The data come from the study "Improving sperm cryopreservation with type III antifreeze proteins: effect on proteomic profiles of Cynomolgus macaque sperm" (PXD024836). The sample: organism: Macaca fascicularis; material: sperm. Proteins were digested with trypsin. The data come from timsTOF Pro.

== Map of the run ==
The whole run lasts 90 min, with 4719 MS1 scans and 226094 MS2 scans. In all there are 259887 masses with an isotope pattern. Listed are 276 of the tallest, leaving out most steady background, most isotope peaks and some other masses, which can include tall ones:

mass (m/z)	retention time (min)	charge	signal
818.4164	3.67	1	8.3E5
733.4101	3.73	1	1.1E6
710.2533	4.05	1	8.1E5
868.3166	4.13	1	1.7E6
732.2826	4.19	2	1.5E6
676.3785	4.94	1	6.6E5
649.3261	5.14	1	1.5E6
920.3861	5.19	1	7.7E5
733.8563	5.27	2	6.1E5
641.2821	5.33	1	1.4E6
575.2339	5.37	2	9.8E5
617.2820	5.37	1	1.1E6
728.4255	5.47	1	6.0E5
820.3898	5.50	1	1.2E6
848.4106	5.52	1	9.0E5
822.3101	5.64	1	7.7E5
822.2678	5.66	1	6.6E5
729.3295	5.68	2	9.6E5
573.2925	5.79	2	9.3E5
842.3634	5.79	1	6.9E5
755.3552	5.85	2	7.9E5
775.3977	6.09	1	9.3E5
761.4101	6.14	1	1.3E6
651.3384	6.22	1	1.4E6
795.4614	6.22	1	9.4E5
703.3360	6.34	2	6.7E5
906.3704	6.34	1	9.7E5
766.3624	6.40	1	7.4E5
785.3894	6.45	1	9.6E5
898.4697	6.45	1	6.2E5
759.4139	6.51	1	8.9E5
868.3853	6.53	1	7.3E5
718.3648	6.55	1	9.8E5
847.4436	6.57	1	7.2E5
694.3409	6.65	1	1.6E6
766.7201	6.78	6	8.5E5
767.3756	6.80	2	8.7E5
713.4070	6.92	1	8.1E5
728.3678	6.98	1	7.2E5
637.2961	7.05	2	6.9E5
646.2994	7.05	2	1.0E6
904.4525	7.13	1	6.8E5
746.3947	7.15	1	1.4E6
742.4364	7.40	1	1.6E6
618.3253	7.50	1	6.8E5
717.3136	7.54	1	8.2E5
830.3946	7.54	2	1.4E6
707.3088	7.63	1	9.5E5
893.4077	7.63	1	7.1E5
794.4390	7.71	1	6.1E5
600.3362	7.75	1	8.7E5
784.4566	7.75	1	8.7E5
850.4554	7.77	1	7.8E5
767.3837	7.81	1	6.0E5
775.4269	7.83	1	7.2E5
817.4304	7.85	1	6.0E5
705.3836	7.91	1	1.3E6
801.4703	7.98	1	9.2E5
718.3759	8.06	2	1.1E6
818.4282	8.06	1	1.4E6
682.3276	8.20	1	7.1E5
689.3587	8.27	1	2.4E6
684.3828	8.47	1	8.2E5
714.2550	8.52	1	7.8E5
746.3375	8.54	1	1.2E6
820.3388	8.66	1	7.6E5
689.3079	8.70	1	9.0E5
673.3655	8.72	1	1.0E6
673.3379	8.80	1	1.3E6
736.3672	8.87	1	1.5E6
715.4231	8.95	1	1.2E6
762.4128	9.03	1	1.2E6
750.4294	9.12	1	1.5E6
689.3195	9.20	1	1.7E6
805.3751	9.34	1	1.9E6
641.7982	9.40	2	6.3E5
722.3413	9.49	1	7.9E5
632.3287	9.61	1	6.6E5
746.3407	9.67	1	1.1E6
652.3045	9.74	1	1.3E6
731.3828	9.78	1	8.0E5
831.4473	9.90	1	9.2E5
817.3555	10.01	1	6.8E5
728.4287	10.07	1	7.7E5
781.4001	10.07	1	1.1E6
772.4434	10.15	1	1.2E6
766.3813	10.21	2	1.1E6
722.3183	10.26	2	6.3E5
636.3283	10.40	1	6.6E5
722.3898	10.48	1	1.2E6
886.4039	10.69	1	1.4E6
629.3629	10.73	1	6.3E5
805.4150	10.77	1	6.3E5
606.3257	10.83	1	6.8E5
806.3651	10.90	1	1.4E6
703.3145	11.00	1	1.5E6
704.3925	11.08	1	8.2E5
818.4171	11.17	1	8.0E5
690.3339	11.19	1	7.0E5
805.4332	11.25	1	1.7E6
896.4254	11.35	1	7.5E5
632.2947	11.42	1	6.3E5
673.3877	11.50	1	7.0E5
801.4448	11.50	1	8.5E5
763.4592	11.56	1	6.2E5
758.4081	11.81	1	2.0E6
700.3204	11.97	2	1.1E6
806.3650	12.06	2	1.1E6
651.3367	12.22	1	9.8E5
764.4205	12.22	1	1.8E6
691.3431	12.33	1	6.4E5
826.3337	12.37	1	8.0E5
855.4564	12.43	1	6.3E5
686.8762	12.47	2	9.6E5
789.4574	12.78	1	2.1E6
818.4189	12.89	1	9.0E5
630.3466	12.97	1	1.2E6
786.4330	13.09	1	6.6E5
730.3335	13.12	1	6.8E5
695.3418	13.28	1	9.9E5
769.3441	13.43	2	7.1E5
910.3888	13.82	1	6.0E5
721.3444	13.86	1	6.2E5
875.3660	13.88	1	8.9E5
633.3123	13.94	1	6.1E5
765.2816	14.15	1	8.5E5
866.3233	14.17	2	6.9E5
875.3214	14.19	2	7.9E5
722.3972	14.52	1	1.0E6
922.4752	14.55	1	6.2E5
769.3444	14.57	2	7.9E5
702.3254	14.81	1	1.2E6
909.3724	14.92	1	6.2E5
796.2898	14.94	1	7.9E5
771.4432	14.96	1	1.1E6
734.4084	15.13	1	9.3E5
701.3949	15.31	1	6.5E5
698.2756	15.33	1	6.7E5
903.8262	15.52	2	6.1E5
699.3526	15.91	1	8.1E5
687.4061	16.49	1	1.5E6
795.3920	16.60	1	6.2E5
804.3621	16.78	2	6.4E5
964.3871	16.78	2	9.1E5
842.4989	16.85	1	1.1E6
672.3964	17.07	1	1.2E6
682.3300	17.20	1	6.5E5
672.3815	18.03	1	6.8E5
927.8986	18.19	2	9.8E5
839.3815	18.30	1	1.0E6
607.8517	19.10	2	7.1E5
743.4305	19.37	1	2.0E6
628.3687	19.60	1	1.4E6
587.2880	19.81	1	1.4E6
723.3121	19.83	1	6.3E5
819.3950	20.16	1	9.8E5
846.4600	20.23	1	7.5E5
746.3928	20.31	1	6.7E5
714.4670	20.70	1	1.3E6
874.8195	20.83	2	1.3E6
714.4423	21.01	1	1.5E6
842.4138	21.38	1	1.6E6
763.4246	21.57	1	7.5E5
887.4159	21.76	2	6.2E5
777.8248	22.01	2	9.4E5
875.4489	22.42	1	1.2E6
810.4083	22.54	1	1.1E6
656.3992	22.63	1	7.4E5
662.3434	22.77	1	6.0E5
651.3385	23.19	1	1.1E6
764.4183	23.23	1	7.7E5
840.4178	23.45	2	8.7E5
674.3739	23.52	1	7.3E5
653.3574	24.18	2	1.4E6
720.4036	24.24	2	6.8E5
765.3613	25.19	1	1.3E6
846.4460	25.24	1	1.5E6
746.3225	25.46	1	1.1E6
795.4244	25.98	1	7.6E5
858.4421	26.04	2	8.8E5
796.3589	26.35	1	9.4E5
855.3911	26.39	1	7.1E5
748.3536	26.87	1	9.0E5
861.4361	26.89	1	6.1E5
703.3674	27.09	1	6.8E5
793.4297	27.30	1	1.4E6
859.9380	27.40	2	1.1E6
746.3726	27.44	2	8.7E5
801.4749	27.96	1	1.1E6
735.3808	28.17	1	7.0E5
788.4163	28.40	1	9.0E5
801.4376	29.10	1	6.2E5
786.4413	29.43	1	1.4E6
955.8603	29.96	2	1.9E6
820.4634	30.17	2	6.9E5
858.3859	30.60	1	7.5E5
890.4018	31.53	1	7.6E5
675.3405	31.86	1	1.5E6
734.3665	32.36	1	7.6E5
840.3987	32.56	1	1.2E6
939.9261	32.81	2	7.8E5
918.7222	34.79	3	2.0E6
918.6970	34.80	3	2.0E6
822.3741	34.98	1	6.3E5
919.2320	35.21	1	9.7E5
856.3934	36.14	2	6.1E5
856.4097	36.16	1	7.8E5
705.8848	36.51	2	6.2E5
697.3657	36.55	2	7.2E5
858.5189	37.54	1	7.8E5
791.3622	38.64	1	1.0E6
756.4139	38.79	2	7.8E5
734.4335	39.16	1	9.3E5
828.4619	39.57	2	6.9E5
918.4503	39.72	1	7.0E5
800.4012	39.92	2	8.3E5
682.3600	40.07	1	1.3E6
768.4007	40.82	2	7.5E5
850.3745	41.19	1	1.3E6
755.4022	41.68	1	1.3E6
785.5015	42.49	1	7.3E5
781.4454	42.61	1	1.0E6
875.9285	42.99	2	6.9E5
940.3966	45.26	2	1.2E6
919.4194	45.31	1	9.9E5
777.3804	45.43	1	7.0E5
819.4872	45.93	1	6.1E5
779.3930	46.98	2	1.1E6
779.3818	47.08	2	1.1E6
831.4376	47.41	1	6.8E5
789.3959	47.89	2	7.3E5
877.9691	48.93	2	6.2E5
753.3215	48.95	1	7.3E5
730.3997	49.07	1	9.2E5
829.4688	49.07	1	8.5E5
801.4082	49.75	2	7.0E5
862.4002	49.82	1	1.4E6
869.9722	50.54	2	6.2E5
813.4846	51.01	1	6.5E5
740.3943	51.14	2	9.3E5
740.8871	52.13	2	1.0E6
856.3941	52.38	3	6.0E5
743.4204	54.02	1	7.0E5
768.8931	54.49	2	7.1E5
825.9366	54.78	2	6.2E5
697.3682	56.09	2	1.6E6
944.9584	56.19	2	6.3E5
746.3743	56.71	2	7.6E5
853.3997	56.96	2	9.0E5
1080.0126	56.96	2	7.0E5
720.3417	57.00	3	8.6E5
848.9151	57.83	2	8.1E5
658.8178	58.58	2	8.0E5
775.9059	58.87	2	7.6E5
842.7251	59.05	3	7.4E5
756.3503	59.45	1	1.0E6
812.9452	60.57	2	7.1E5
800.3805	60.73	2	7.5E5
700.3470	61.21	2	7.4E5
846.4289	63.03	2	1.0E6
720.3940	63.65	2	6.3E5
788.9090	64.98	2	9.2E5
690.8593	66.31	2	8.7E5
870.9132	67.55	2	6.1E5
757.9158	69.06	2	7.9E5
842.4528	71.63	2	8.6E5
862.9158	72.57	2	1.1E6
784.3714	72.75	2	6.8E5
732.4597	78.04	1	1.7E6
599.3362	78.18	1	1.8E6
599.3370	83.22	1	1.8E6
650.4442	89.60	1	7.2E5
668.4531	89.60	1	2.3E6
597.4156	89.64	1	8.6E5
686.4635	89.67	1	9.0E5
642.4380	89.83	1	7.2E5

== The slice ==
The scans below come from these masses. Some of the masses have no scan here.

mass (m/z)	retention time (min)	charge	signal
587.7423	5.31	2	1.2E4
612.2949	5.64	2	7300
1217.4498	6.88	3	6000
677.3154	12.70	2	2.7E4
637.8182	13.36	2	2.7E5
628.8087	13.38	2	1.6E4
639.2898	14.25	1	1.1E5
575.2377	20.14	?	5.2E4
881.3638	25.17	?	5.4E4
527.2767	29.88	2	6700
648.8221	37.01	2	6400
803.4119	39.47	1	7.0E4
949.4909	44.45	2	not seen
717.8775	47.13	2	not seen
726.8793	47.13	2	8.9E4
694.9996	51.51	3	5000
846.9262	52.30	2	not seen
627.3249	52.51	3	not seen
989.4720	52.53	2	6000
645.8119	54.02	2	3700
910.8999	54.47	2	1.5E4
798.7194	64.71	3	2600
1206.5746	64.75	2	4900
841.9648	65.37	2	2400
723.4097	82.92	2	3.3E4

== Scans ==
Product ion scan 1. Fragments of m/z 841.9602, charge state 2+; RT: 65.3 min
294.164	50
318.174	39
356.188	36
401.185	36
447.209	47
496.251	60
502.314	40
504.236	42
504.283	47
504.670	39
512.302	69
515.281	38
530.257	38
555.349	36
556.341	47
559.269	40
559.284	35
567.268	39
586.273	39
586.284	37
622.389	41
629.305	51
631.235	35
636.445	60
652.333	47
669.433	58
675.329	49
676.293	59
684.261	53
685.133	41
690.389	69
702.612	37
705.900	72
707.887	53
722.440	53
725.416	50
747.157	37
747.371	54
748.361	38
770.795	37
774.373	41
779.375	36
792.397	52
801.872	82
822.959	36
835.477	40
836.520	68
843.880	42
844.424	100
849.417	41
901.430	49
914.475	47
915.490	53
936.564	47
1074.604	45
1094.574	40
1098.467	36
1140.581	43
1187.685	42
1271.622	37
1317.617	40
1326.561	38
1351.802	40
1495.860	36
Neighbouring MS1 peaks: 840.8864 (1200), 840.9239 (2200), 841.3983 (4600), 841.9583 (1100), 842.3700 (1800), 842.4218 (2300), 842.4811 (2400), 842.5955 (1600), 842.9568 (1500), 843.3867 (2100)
Interpretation: VLVAEPLLTTAQISGGN (toss-up)
Assigned peaks: 512.30 -> b5 | 722.44 -> b7 | 747.37 -> y8 | 936.56 -> b9

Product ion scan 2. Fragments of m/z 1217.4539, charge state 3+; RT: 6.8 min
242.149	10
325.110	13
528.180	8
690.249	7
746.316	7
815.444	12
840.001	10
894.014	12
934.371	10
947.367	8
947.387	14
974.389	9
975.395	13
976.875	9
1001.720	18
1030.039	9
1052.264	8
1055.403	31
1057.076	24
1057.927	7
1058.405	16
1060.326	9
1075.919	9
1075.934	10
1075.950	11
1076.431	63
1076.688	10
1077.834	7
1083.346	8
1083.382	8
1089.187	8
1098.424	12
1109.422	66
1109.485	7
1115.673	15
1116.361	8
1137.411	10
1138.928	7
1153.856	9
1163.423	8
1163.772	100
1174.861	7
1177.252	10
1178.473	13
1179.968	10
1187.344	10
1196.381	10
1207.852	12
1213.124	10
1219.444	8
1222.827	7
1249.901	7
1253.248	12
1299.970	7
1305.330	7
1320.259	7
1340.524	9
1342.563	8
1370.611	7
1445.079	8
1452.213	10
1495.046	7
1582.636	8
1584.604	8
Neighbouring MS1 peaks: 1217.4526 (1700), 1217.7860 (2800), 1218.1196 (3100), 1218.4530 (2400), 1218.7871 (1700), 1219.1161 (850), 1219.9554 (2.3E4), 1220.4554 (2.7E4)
Interpretation: not identified

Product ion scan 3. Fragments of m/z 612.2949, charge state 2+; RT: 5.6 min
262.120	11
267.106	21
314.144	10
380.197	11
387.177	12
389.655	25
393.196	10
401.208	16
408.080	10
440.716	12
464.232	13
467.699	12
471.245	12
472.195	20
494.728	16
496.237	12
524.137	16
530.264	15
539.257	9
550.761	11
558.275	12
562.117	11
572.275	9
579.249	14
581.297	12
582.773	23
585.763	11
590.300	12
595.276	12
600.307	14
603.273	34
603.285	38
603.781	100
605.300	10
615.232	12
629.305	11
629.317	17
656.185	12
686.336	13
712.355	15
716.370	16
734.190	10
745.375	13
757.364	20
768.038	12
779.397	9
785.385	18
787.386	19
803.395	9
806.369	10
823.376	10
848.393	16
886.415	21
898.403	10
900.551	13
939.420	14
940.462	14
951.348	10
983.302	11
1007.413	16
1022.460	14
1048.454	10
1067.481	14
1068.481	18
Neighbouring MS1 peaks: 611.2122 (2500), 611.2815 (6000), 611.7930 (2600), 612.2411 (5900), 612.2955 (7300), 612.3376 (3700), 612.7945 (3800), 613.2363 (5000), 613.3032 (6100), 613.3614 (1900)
Interpretation: RQC[+57.0215]LAQEYR (near certain)
Assigned peaks: 558.28 -> b4 | 595.28 -> y4 | 603.29 -> precursor-H2O++ | 603.78 -> precursor-NH3++ | 629.32 -> b5 | 757.36 -> b6 | 779.40 -> y6 | 886.42 -> b7 | 939.42 -> y7 | 1067.48 -> y8 | 1068.48 -> y8 isotope

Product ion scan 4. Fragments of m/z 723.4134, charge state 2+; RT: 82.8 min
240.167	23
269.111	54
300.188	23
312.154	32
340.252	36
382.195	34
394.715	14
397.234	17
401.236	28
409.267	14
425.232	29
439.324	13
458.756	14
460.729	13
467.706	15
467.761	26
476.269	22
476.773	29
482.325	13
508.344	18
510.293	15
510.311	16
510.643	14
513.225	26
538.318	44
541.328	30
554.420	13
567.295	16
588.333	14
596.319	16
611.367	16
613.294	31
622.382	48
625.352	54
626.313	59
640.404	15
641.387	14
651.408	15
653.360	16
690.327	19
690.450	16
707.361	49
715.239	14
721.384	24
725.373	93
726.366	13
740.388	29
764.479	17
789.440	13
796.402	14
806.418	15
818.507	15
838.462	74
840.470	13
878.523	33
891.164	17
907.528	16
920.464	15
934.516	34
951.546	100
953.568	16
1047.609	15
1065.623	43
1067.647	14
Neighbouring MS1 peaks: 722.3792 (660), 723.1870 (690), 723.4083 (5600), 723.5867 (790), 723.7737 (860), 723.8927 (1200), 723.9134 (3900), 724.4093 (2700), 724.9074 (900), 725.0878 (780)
Interpretation: LIIVSNPVDILSY (near certain)
Assigned peaks: 269.11 -> y2 | 300.19 -> internal IVS | 312.15 -> internal PVD | 340.25 -> b3 | 382.20 -> y3 | 439.32 -> b4 | 508.34 -> b5-H2O | 538.32 -> internal PVDIL | 622.38 -> b6-H2O | 625.35 -> internal PVDILS | 640.40 -> b6 | 806.42 -> y7 | 818.51 -> b8-H2O | 920.46 -> y8 | 934.52 -> b9-NH3 | 951.55 -> b9 | 1047.61 -> b10-NH3

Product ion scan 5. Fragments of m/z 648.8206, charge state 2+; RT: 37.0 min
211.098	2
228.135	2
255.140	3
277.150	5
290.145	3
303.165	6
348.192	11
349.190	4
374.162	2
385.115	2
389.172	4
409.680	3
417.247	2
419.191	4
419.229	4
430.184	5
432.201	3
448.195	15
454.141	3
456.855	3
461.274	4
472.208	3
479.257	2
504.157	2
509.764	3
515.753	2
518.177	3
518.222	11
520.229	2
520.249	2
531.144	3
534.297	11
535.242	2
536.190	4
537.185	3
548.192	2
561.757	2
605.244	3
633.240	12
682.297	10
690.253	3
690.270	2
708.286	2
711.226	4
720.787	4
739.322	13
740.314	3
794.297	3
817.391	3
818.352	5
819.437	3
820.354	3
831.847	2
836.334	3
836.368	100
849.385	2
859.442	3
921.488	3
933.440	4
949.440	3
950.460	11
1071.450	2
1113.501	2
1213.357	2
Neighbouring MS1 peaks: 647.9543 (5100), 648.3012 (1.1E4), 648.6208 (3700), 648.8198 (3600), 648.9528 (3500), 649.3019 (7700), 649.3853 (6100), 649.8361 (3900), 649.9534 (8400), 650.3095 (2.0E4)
Interpretation: ALYIPGYAEN[+0.9840]GK (likely)
Assigned peaks: 348.19 -> b3 | 409.68 -> y8-H2O++ | 430.18 -> y4-H2O | 448.20 -> y4 | 461.27 -> b4 | 518.22 -> internal PGYAE | 682.30 -> y6 | 739.32 -> y7 | 818.35 -> y8-H2O | 836.37 -> y8 | 949.44 -> y9

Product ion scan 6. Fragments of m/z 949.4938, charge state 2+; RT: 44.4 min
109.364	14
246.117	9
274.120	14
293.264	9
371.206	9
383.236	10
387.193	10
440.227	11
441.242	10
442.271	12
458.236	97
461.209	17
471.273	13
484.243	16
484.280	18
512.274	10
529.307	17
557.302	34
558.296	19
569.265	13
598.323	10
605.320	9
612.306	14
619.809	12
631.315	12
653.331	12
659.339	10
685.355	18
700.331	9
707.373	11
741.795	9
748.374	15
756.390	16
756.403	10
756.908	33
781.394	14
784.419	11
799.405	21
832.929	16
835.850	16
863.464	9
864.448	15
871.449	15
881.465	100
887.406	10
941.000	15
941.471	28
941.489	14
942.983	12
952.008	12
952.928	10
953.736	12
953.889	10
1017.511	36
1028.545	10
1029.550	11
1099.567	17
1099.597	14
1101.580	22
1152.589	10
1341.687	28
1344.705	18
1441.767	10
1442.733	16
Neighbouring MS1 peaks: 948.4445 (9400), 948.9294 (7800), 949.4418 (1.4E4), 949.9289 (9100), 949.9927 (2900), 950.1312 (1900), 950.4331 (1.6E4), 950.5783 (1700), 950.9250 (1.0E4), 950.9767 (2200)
Interpretation: SWLAVNQAFPVSNTHVK (near certain)
Assigned peaks: 246.12 -> a2 | 274.12 -> b2 | 371.21 -> internal WLA | 383.24 -> y3 | 387.19 -> b3 | 440.23 -> b4-H2O | 441.24 -> y8++ | 458.24 -> b4 | 461.21 -> internal NQAF | 484.28 -> y4 | 529.31 -> a5 | 557.30 -> b5 | 598.32 -> y5 | 605.32 -> y11-H2O++ | 653.33 -> b6-H2O | 685.36 -> y6 | 756.40 -> y14++ | 781.39 -> b7-H2O | 784.42 -> y7 | 799.41 -> b7 | 863.46 -> y8-H2O | 864.45 -> y8-NH3 | 881.47 -> y8 | 941.00 -> precursor-NH3++ | 1017.51 -> b9 | 1028.55 -> y9 | 1029.55 -> y9 isotope | 1099.60 -> y10 | 1341.69 -> y12

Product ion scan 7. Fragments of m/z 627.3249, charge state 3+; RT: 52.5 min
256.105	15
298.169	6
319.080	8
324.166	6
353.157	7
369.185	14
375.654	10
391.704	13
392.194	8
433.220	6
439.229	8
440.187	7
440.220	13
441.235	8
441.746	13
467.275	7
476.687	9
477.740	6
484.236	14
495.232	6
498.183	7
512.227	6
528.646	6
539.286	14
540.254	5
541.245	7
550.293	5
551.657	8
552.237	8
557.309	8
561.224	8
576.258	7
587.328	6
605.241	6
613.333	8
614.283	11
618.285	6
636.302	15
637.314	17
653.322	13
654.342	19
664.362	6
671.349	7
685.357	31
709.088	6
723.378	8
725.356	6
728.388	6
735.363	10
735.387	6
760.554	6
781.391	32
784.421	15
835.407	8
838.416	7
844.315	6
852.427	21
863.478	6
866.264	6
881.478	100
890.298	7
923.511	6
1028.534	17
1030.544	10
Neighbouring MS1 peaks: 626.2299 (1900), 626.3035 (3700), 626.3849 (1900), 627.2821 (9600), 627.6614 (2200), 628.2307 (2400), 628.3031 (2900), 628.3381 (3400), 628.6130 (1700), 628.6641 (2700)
Compared with scan 6, this peptide measures about 18.02 Da lighter. Recurring here: scan 6's y6, y7, y8, y8++ and y9. Moved by the same mass: scan 6's b2 to 256.11, b4 to 440.22, b5 to 539.29, b7 to 781.39.
Interpretation: S[-18.0106]WLAVNQAFPVSNTHVK (very likely)
Assigned peaks: 256.11 -> b2 | 369.19 -> b3 | 440.19 -> internal SNTH | 440.22 -> b4 | 441.24 -> y8++ | 539.29 -> b5 | 550.29 -> y10++ | 636.30 -> b6-NH3 | 671.35 -> y12++ | 685.36 -> y6 | 781.39 -> b7 | 784.42 -> y7 | 835.41 -> b8-NH3 | 852.43 -> b8 | 881.48 -> y8 | 1028.53 -> y9

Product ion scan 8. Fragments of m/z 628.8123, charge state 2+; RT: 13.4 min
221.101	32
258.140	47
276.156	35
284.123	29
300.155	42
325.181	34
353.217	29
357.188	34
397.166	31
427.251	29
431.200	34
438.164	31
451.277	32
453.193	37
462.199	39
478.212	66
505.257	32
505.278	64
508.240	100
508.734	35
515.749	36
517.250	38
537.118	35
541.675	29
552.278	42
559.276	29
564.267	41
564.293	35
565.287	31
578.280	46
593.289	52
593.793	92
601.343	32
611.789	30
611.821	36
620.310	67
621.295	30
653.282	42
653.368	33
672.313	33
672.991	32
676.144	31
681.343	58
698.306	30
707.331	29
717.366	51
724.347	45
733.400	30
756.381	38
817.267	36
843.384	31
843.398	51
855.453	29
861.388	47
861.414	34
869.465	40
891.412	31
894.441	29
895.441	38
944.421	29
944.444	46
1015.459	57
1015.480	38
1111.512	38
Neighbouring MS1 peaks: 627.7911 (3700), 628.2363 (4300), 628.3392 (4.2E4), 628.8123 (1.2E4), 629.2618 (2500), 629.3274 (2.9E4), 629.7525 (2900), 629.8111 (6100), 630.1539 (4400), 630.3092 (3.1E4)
Interpretation: unknown

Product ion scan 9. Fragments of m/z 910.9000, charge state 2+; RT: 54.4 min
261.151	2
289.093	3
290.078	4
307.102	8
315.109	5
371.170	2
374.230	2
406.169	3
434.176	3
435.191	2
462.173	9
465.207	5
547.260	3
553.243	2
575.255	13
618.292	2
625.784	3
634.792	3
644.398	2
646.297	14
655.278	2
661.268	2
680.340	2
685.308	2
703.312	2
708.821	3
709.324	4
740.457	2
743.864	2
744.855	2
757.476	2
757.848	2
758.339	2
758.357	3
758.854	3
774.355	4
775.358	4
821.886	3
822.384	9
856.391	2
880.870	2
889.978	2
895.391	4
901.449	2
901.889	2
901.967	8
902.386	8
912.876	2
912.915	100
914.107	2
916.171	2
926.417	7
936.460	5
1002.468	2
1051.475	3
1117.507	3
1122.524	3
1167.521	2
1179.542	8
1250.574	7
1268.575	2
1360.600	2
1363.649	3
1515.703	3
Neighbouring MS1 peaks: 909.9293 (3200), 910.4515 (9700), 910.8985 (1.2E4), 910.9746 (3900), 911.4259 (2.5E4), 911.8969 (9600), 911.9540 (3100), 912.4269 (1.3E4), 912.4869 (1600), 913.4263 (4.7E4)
Interpretation: GPQLFHMDPSGTFVQC[+57.0215] (very likely)
Assigned peaks: 290.08 -> y2-NH3 | 307.10 -> y2 | 406.17 -> y3 | 553.24 -> y4 | 575.26 -> b11-H2O++ | 625.78 -> b12-H2O++ | 634.79 -> b12++ | 680.34 -> b6 | 757.85 -> b14++ | 821.89 -> b15++ | 895.39 -> y8 | 901.89 -> precursor-H2O++ | 902.39 -> precursor-NH3++ | 926.42 -> b8 | 1167.52 -> b11 | 1250.57 -> b12-H2O | 1268.58 -> b12

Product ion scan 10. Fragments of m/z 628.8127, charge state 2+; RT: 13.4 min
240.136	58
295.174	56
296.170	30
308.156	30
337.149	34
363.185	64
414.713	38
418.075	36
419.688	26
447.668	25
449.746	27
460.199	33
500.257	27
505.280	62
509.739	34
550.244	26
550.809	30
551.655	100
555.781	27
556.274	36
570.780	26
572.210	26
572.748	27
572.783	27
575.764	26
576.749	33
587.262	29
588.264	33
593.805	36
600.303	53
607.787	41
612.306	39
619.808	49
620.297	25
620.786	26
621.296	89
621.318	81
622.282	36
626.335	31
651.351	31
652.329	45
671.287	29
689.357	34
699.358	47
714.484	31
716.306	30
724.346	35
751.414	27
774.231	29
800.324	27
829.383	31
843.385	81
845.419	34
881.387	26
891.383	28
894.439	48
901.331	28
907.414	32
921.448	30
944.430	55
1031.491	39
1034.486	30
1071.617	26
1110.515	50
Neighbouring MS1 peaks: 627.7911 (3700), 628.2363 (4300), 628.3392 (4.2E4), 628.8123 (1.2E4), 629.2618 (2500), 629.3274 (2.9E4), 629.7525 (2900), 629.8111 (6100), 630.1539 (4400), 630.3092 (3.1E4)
Interpretation: AGIATHFVD[-18.0106]SEK (long shot) / AGIAT[-18.0106]HFVDSEK (long shot)
Assigned peaks, taking the likeliest candidate: 295.17 -> b4-H2O | 363.19 -> y3 | 460.20 -> y4 | 555.78 -> y10-H2O++ | 556.27 -> y10-NH3++ | 619.81 -> precursor-H2O++ | 620.30 -> precursor-NH3++ | 843.39 -> y7 | 894.44 -> b9 | 944.43 -> y8 | 1110.52 -> b11

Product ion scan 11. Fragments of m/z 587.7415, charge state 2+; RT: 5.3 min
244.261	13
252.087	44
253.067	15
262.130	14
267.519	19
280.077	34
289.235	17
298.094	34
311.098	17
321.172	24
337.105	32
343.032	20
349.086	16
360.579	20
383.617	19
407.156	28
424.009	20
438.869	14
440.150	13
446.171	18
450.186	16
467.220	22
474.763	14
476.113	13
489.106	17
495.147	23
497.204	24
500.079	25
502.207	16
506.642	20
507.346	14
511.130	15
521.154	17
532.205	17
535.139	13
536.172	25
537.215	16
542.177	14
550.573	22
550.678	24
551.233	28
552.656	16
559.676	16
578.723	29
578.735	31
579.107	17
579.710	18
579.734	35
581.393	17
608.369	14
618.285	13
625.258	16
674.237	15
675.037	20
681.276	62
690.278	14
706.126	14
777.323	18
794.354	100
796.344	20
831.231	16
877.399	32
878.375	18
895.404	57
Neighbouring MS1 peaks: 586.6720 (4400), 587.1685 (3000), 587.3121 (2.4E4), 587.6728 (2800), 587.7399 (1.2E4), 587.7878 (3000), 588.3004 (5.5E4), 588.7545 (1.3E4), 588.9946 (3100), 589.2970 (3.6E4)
Interpretation: C[+57.0215]HT[-18.0106]IMNC[+57.0215]TR (very likely)
Assigned peaks: 298.09 -> b2 | 578.74 -> precursor-H2O++ | 625.26 -> b5 | 681.28 -> y5 | 777.32 -> y6-NH3 | 794.35 -> y6 | 877.40 -> y7

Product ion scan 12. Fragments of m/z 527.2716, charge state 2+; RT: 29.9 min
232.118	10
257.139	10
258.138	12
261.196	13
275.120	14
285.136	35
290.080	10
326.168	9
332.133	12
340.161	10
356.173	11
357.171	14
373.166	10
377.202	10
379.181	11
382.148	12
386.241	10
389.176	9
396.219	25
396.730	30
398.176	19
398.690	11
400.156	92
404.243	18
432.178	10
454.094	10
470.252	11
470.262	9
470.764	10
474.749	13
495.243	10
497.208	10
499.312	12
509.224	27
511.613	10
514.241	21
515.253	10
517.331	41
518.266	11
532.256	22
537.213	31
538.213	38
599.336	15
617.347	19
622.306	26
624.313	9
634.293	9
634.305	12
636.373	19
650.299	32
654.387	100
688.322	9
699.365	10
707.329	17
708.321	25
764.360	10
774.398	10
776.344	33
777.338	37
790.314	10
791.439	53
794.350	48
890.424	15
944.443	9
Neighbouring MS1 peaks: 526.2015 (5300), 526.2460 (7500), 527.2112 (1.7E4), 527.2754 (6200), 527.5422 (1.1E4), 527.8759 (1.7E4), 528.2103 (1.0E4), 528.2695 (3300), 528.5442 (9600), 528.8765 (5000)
Interpretation: DFHHIGSIK (near certain)
Assigned peaks: 275.12 -> internal HH | 382.15 -> b3-H2O | 386.24 -> y4-H2O | 396.22 -> y7++ | 400.16 -> b3 | 404.24 -> y4 | 499.31 -> y5-H2O | 509.22 -> a4 | 517.33 -> y5 | 518.27 -> precursor-H2O++ | 537.21 -> b4 | 622.31 -> a5 | 636.37 -> y6-H2O | 650.30 -> b5 | 654.39 -> y6 | 707.33 -> b6 | 776.34 -> b7-H2O | 791.44 -> y7 | 794.35 -> b7

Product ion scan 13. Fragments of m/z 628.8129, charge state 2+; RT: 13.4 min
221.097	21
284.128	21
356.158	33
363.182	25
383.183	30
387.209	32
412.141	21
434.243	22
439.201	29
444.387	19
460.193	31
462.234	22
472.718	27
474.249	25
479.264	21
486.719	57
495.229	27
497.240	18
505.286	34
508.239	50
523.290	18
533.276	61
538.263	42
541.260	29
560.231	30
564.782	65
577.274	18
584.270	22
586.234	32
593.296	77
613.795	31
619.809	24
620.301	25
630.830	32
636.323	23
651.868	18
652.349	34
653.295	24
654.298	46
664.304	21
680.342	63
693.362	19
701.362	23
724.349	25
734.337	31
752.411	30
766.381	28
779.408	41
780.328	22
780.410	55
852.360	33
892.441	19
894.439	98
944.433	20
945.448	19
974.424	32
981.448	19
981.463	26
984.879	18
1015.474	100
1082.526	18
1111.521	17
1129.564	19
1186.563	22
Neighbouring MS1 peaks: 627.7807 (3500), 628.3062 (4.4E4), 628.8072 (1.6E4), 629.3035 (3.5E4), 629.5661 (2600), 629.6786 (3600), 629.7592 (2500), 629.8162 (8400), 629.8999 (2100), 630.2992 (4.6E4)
Interpretation: AGIAT[-18.0106]HFVDSEK (very likely)
Assigned peaks: 363.18 -> y3 | 439.20 -> internal AT[-18.0106]HF | 460.19 -> y4-H2O | 472.72 -> y8++ | 508.24 -> y9++ | 533.28 -> b6 | 564.78 -> y10++ | 577.27 -> y5 | 593.30 -> y11++ | 619.81 -> precursor-H2O++ | 620.30 -> precursor-NH3++ | 652.35 -> a7 | 680.34 -> b7 | 724.35 -> y6 | 779.41 -> b8 | 894.44 -> b9 | 944.43 -> y8 | 981.46 -> b10 | 1015.47 -> y9 | 1111.52 -> y10-NH3

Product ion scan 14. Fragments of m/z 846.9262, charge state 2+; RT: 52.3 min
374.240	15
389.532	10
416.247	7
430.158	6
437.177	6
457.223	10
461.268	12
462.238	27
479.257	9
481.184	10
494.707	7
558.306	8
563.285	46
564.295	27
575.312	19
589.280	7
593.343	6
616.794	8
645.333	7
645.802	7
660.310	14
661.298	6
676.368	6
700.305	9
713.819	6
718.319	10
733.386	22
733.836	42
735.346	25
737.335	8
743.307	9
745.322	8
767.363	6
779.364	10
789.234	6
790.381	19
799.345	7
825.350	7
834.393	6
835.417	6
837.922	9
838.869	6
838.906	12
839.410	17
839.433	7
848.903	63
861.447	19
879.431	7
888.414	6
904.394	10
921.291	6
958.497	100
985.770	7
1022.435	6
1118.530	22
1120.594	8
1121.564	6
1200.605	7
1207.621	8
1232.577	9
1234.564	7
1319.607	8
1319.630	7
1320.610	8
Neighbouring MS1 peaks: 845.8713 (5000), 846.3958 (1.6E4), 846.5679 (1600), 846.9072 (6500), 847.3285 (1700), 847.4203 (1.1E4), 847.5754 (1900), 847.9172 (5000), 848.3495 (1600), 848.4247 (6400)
Interpretation: ILFSNC[+57.0215]PQGLTTWR (near certain)
Assigned peaks: 374.24 -> b3 | 461.27 -> b4 | 462.24 -> y3 | 563.29 -> y4 | 575.31 -> b5 | 616.79 -> y10++ | 660.31 -> y11++ | 676.37 -> y5 | 718.32 -> b6-NH3 | 733.39 -> y6 | 733.84 -> y12++ | 735.35 -> b6 | 790.38 -> y13++ | 837.92 -> precursor-H2O++ | 861.45 -> y7 | 958.50 -> y8 | 1118.53 -> y9 | 1232.58 -> y10 | 1319.61 -> y11 | 1320.61 -> y11 isotope

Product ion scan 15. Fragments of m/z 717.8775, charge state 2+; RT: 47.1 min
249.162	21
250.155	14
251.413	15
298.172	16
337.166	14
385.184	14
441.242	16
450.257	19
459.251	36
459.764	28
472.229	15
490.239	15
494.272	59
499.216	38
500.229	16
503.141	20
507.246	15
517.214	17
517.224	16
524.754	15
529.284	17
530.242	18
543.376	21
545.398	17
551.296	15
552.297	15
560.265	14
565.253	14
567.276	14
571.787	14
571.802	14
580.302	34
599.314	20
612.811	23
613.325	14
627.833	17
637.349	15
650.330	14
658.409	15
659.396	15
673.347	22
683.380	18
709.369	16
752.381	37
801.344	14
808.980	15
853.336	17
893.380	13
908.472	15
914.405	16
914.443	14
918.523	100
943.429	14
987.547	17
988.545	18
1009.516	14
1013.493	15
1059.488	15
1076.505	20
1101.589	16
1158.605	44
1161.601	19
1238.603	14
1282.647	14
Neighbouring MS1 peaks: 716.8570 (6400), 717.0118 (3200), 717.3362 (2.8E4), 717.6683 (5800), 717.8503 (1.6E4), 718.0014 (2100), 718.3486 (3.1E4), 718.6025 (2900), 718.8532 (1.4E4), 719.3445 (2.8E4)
Interpretation: YLGNS[-18.0106]PYDIALVK (very likely)
Assigned peaks: 249.16 -> a2 | 459.76 -> y8++ | 494.27 -> y9++ | 543.38 -> y5 | 551.30 -> y10++ | 560.27 -> internal PYDIA | 627.83 -> y12-NH3++ | 658.41 -> y6 | 673.35 -> internal PYDIAL | 709.37 -> precursor-NH3++ | 918.52 -> y8 | 987.55 -> y9 | 988.55 -> y9 isotope | 1076.51 -> b10 | 1101.59 -> y10 | 1158.61 -> y11

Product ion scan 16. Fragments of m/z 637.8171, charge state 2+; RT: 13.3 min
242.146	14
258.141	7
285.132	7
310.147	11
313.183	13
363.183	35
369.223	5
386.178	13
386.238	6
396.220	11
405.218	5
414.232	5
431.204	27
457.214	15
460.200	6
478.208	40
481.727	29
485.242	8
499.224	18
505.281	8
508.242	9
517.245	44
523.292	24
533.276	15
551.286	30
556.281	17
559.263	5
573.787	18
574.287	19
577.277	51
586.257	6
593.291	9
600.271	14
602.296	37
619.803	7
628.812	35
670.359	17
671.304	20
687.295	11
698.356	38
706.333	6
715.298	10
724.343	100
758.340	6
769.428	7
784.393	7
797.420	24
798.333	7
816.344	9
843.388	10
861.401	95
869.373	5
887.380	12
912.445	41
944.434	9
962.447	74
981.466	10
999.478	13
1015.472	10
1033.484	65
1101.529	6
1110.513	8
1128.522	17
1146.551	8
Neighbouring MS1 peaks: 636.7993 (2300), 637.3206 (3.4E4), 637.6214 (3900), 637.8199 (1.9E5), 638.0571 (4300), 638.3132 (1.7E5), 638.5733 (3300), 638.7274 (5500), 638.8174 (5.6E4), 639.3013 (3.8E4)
Relative to scan 13, the neutral mass is about 18.01 Da heavier. The peaks in common include scan 13's y3, y5 and y6. Shifted by that mass: that scan's b6 to 551.29, b7 to 698.36, b8 to 797.42, b9 to 912.45, b10 to 999.48.
Interpretation: AGIATHFVDSEK (near certain)
Assigned peaks: 242.15 -> b3 | 258.14 -> y2-H2O | 285.13 -> internal HF | 310.15 -> internal ATH | 313.18 -> b4 | 363.18 -> y3 | 386.18 -> internal THF | 386.24 -> a5 | 396.22 -> b5-H2O | 414.23 -> b5 | 431.20 -> y7++ | 457.21 -> internal ATHF | 460.20 -> y4-H2O | 478.21 -> y4 | 481.73 -> y8++ | 485.24 -> internal THFV | 499.22 -> internal HFVD | 508.24 -> y9-H2O++ | 517.25 -> y9++ | 523.29 -> a6 | 533.28 -> b6-H2O | 551.29 -> b6 | 559.26 -> y5-H2O | 573.79 -> y10++ | 574.29 -> y10++ isotope | 577.28 -> y5 | 593.29 -> y11-H2O++ | 602.30 -> y11++ | 628.81 -> precursor-H2O++ | 670.36 -> a7 | 698.36 -> b7 | 706.33 -> y6-H2O | 724.34 -> y6 | 769.43 -> a8 | 797.42 -> b8 | 843.39 -> y7-H2O | 861.40 -> y7 | 912.45 -> b9 | 944.43 -> y8-H2O | 962.45 -> y8 | 981.47 -> b10-H2O | 999.48 -> b10 | 1015.47 -> y9-H2O | 1033.48 -> y9 | 1110.51 -> b11-H2O | 1128.52 -> b11

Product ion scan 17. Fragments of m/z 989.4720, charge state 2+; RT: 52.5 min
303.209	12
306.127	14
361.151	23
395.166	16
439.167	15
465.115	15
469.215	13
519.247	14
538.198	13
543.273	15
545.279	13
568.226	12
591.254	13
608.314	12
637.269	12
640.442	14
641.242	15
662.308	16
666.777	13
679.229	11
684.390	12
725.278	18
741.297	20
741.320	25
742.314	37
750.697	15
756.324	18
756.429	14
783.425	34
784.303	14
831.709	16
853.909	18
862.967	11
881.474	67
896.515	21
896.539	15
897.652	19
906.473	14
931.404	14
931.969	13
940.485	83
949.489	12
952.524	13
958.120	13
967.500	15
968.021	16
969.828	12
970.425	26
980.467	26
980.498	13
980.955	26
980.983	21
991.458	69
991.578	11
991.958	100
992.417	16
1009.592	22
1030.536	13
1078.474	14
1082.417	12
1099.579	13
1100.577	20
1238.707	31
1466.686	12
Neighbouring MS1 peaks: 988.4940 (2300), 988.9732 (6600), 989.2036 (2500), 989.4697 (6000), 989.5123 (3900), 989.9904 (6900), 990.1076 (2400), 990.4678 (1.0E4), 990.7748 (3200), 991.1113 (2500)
Interpretation: S[+79.9663]WLAVNQAFPVSNTHVK (toss-up)
Assigned peaks: 439.17 -> a3 | 538.20 -> b4 | 637.27 -> b5 | 881.47 -> y8 | 940.49 -> precursor-H3PO4++ | 980.47 -> precursor-H2O++ | 980.98 -> precursor-NH3++ | 1099.58 -> y10

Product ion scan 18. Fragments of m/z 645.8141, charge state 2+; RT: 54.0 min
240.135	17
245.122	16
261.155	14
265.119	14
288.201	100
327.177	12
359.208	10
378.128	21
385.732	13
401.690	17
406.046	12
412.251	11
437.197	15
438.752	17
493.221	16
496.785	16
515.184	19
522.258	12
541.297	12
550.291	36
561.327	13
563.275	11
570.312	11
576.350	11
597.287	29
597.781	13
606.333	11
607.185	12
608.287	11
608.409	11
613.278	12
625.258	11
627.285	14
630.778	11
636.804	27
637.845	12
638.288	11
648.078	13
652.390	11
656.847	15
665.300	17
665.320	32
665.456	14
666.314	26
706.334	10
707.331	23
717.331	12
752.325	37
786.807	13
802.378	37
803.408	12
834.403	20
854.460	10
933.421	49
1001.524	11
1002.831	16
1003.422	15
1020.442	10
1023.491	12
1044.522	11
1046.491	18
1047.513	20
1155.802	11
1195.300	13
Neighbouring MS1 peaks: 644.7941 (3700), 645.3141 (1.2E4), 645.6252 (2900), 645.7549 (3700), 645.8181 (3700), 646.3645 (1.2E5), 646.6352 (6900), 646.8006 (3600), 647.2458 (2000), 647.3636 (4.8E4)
Interpretation: PFLMHDFDLR (near certain)
Assigned peaks: 245.12 -> b2 | 288.20 -> y2 | 378.13 -> internal DFD | 401.69 -> y6++ | 493.22 -> b8-H2O++ | 515.18 -> internal HDFD | 550.29 -> y4 | 597.29 -> y9++ | 608.29 -> b5-H2O | 636.80 -> precursor-H2O++ | 665.32 -> y5 | 802.38 -> y6 | 933.42 -> y7 | 1003.42 -> b8 | 1046.49 -> y8

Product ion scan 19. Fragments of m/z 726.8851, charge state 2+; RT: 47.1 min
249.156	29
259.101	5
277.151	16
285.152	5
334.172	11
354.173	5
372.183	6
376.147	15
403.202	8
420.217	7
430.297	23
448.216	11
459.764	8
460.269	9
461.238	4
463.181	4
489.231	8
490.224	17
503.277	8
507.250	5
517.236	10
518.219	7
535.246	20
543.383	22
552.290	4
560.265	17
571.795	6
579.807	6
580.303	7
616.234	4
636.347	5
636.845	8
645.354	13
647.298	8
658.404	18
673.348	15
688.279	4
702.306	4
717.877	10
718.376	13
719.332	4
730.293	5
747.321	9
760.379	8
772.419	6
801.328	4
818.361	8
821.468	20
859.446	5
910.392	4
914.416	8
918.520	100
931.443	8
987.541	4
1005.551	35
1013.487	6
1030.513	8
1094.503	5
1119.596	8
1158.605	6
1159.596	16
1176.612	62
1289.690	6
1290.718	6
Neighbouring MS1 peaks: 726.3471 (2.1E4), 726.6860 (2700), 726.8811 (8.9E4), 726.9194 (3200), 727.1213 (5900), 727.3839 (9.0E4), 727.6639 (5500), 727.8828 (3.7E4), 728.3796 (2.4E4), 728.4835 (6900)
Against scan 15, the neutral mass is about 18.02 Da heavier. The peaks in common include that scan's y5, y6, y8 and y8++. Shifted by that mass, divided by the ion's charge: that scan's b10 to 1094.50, y9 to 1005.55, y9++ to 503.28, y10 to 1119.60, y11 to 1176.61.
Interpretation: YLGNSPYDIALVK (near certain)
Assigned peaks: 249.16 -> a2 | 259.10 -> internal GNS | 277.15 -> b2 | 285.15 -> internal LGN | 334.17 -> b3 | 372.18 -> internal LGNS | 376.15 -> internal PYD | 420.22 -> a4 | 430.30 -> y4 | 448.22 -> b4 | 459.76 -> y8++ | 460.27 -> y8++ isotope | 463.18 -> internal SPYD | 489.23 -> internal PYDI | 503.28 -> y9++ | 507.25 -> a5 | 517.24 -> b5-H2O | 518.22 -> b5-NH3 | 535.25 -> b5 | 543.38 -> y5 | 560.27 -> internal PYDIA | 579.81 -> y11-H2O++ | 580.30 -> y11-NH3++ | 636.35 -> y12-H2O++ | 636.85 -> y12-NH3++ | 645.35 -> y12++ | 658.40 -> y6 | 673.35 -> internal PYDIAL | 717.88 -> precursor-H2O++ | 718.38 -> precursor-NH3++ | 821.47 -> y7 | 910.39 -> b8 | 918.52 -> y8 | 987.54 -> y9-H2O | 1005.55 -> y9 | 1094.50 -> b10 | 1119.60 -> y10 | 1158.61 -> y11-H2O | 1159.60 -> y11-NH3 | 1176.61 -> y11 | 1289.69 -> y12

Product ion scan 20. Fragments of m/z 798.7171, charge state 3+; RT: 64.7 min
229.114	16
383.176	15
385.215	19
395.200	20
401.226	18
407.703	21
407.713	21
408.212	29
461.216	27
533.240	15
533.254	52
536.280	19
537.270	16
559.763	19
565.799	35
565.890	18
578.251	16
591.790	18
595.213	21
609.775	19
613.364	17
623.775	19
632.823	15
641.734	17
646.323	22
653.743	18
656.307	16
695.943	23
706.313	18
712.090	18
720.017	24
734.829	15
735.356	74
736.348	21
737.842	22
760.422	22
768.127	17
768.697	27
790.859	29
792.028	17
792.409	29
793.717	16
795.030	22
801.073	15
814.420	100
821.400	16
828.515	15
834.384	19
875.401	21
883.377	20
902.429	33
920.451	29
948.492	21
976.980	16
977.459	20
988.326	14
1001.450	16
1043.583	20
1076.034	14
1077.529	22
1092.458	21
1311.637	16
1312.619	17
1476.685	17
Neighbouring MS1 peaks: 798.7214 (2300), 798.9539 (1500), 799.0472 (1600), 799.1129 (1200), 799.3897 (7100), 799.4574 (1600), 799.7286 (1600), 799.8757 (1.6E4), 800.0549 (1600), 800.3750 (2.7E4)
Interpretation: HLGDIPWTYAEDT[-18.0106]VPALTPC[+57.0215]R (long shot) / HLGDIPWTYAED[-18.0106]TVPALTPC[+57.0215]R (long shot) / HLGDIPWTYAE[-18.0106]DTVPALTPC[+57.0215]R (long shot)
Assigned peaks, taking the likeliest candidate: 407.71 -> y7++ | 533.25 -> y4 | 536.28 -> b5 | 646.32 -> y5 | 656.31 -> y12++ | 737.84 -> y13++ | 790.86 -> b14++ | 814.42 -> y7 | 902.43 -> b8-H2O | 920.45 -> b8 | 977.46 -> y17-H2O++ | 1311.64 -> y12

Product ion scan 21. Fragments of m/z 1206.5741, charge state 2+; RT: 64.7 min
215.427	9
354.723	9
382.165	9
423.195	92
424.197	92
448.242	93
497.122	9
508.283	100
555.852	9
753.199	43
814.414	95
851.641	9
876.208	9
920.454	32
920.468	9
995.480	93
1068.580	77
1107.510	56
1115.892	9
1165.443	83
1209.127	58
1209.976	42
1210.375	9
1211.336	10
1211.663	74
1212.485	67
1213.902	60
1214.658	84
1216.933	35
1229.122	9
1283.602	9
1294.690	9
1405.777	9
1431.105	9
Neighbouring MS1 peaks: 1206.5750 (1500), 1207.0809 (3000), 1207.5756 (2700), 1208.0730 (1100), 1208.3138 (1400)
Interpretation: HLGDIPWTYAEDTVPALTPC[+57.0215]R (toss-up)
Assigned peaks: 423.20 -> b4 | 814.41 -> y7 | 920.47 -> b8 | 995.48 -> y17++ | 1283.60 -> b11

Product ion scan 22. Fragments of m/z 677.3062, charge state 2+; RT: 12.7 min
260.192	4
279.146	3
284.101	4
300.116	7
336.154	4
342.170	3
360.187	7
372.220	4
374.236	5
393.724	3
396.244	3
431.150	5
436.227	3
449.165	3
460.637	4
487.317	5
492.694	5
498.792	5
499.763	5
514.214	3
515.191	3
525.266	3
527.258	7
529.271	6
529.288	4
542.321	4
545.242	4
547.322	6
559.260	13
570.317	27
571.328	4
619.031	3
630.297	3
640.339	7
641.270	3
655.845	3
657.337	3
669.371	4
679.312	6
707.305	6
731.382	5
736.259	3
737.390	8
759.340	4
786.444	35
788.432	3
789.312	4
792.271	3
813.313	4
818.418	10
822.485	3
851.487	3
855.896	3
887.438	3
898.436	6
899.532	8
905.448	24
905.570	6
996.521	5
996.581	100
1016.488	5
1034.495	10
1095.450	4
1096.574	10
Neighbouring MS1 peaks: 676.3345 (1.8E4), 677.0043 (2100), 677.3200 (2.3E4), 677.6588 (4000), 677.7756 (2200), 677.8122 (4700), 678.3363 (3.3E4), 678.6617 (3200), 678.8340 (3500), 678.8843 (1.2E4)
Interpretation: MSTESSEDLQVK (very likely)
Assigned peaks: 374.24 -> y3 | 431.15 -> b4-H2O | 449.17 -> b4 | 487.32 -> y4 | 559.26 -> y10-H2O++ | 731.38 -> y6 | 818.42 -> y7 | 887.44 -> y8-H2O | 905.45 -> y8 | 1016.49 -> y9-H2O | 1034.50 -> y9

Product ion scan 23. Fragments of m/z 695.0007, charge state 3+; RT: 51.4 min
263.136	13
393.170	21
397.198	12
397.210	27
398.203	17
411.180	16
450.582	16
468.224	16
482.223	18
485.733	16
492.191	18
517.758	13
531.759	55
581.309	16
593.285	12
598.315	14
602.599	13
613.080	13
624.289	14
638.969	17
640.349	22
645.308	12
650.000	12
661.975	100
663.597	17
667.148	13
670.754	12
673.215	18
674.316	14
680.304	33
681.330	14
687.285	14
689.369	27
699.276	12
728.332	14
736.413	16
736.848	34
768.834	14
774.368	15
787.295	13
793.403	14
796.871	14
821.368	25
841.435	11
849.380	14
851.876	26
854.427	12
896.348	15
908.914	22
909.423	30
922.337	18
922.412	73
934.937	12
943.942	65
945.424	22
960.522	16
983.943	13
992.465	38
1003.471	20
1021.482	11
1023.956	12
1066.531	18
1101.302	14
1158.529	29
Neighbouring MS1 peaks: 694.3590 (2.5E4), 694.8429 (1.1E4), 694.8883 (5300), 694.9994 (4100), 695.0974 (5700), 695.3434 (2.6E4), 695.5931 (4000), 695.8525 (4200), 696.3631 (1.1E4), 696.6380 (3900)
Interpretation: VPALDDLNSHVTC[+57.0215]SVYHR (near certain)
Assigned peaks: 411.18 -> y6++ | 531.76 -> b10++ | 593.29 -> b6-H2O | 661.98 -> y17+++ | 680.30 -> y11++ | 728.33 -> y12-NH3++ | 736.85 -> y12++ | 821.37 -> y6 | 851.88 -> y14++ | 922.41 -> y7 | 934.94 -> y16-H2O++ | 943.94 -> y16++ | 983.94 -> y17-NH3++ | 992.47 -> y17++ | 1003.47 -> y8-H2O | 1021.48 -> y8 | 1158.53 -> y9

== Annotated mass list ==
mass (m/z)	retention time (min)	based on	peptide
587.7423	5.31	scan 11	C[+57.0215]HT[-18.0106]IMNC[+57.0215]TR
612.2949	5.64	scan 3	RQC[+57.0215]LAQEYR
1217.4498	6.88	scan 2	unknown
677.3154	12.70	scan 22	MSTESSEDLQVK
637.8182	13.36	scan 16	AGIATHFVDSEK
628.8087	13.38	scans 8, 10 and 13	AGIAT[-18.0106]HFVDSEK
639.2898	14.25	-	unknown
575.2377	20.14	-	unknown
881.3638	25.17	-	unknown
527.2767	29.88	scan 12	DFHHIGSIK
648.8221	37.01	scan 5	ALYIPGYAEN[+0.9840]GK (uncertain)
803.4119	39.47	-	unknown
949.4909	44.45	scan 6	SWLAVNQAFPVSNTHVK
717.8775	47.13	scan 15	YLGNS[-18.0106]PYDIALVK
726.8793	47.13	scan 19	YLGNSPYDIALVK
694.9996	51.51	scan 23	VPALDDLNSHVTC[+57.0215]SVYHR
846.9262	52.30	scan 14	ILFSNC[+57.0215]PQGLTTWR
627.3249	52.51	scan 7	S[-18.0106]WLAVNQAFPVSNTHVK
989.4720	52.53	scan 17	S[+79.9663]WLAVNQAFPVSNTHVK (only a guess)
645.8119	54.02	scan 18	PFLMHDFDLR
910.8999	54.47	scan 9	GPQLFHMDPSGTFVQC[+57.0215]
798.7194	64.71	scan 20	HLGDIPWTYAEDT[-18.0106]VPALTPC[+57.0215]R (only a guess)
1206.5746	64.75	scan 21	HLGDIPWTYAEDTVPALTPC[+57.0215]R (uncertain)
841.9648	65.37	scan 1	VLVAEPLLTTAQISGGN (only a guess)
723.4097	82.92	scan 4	LIIVSNPVDILSY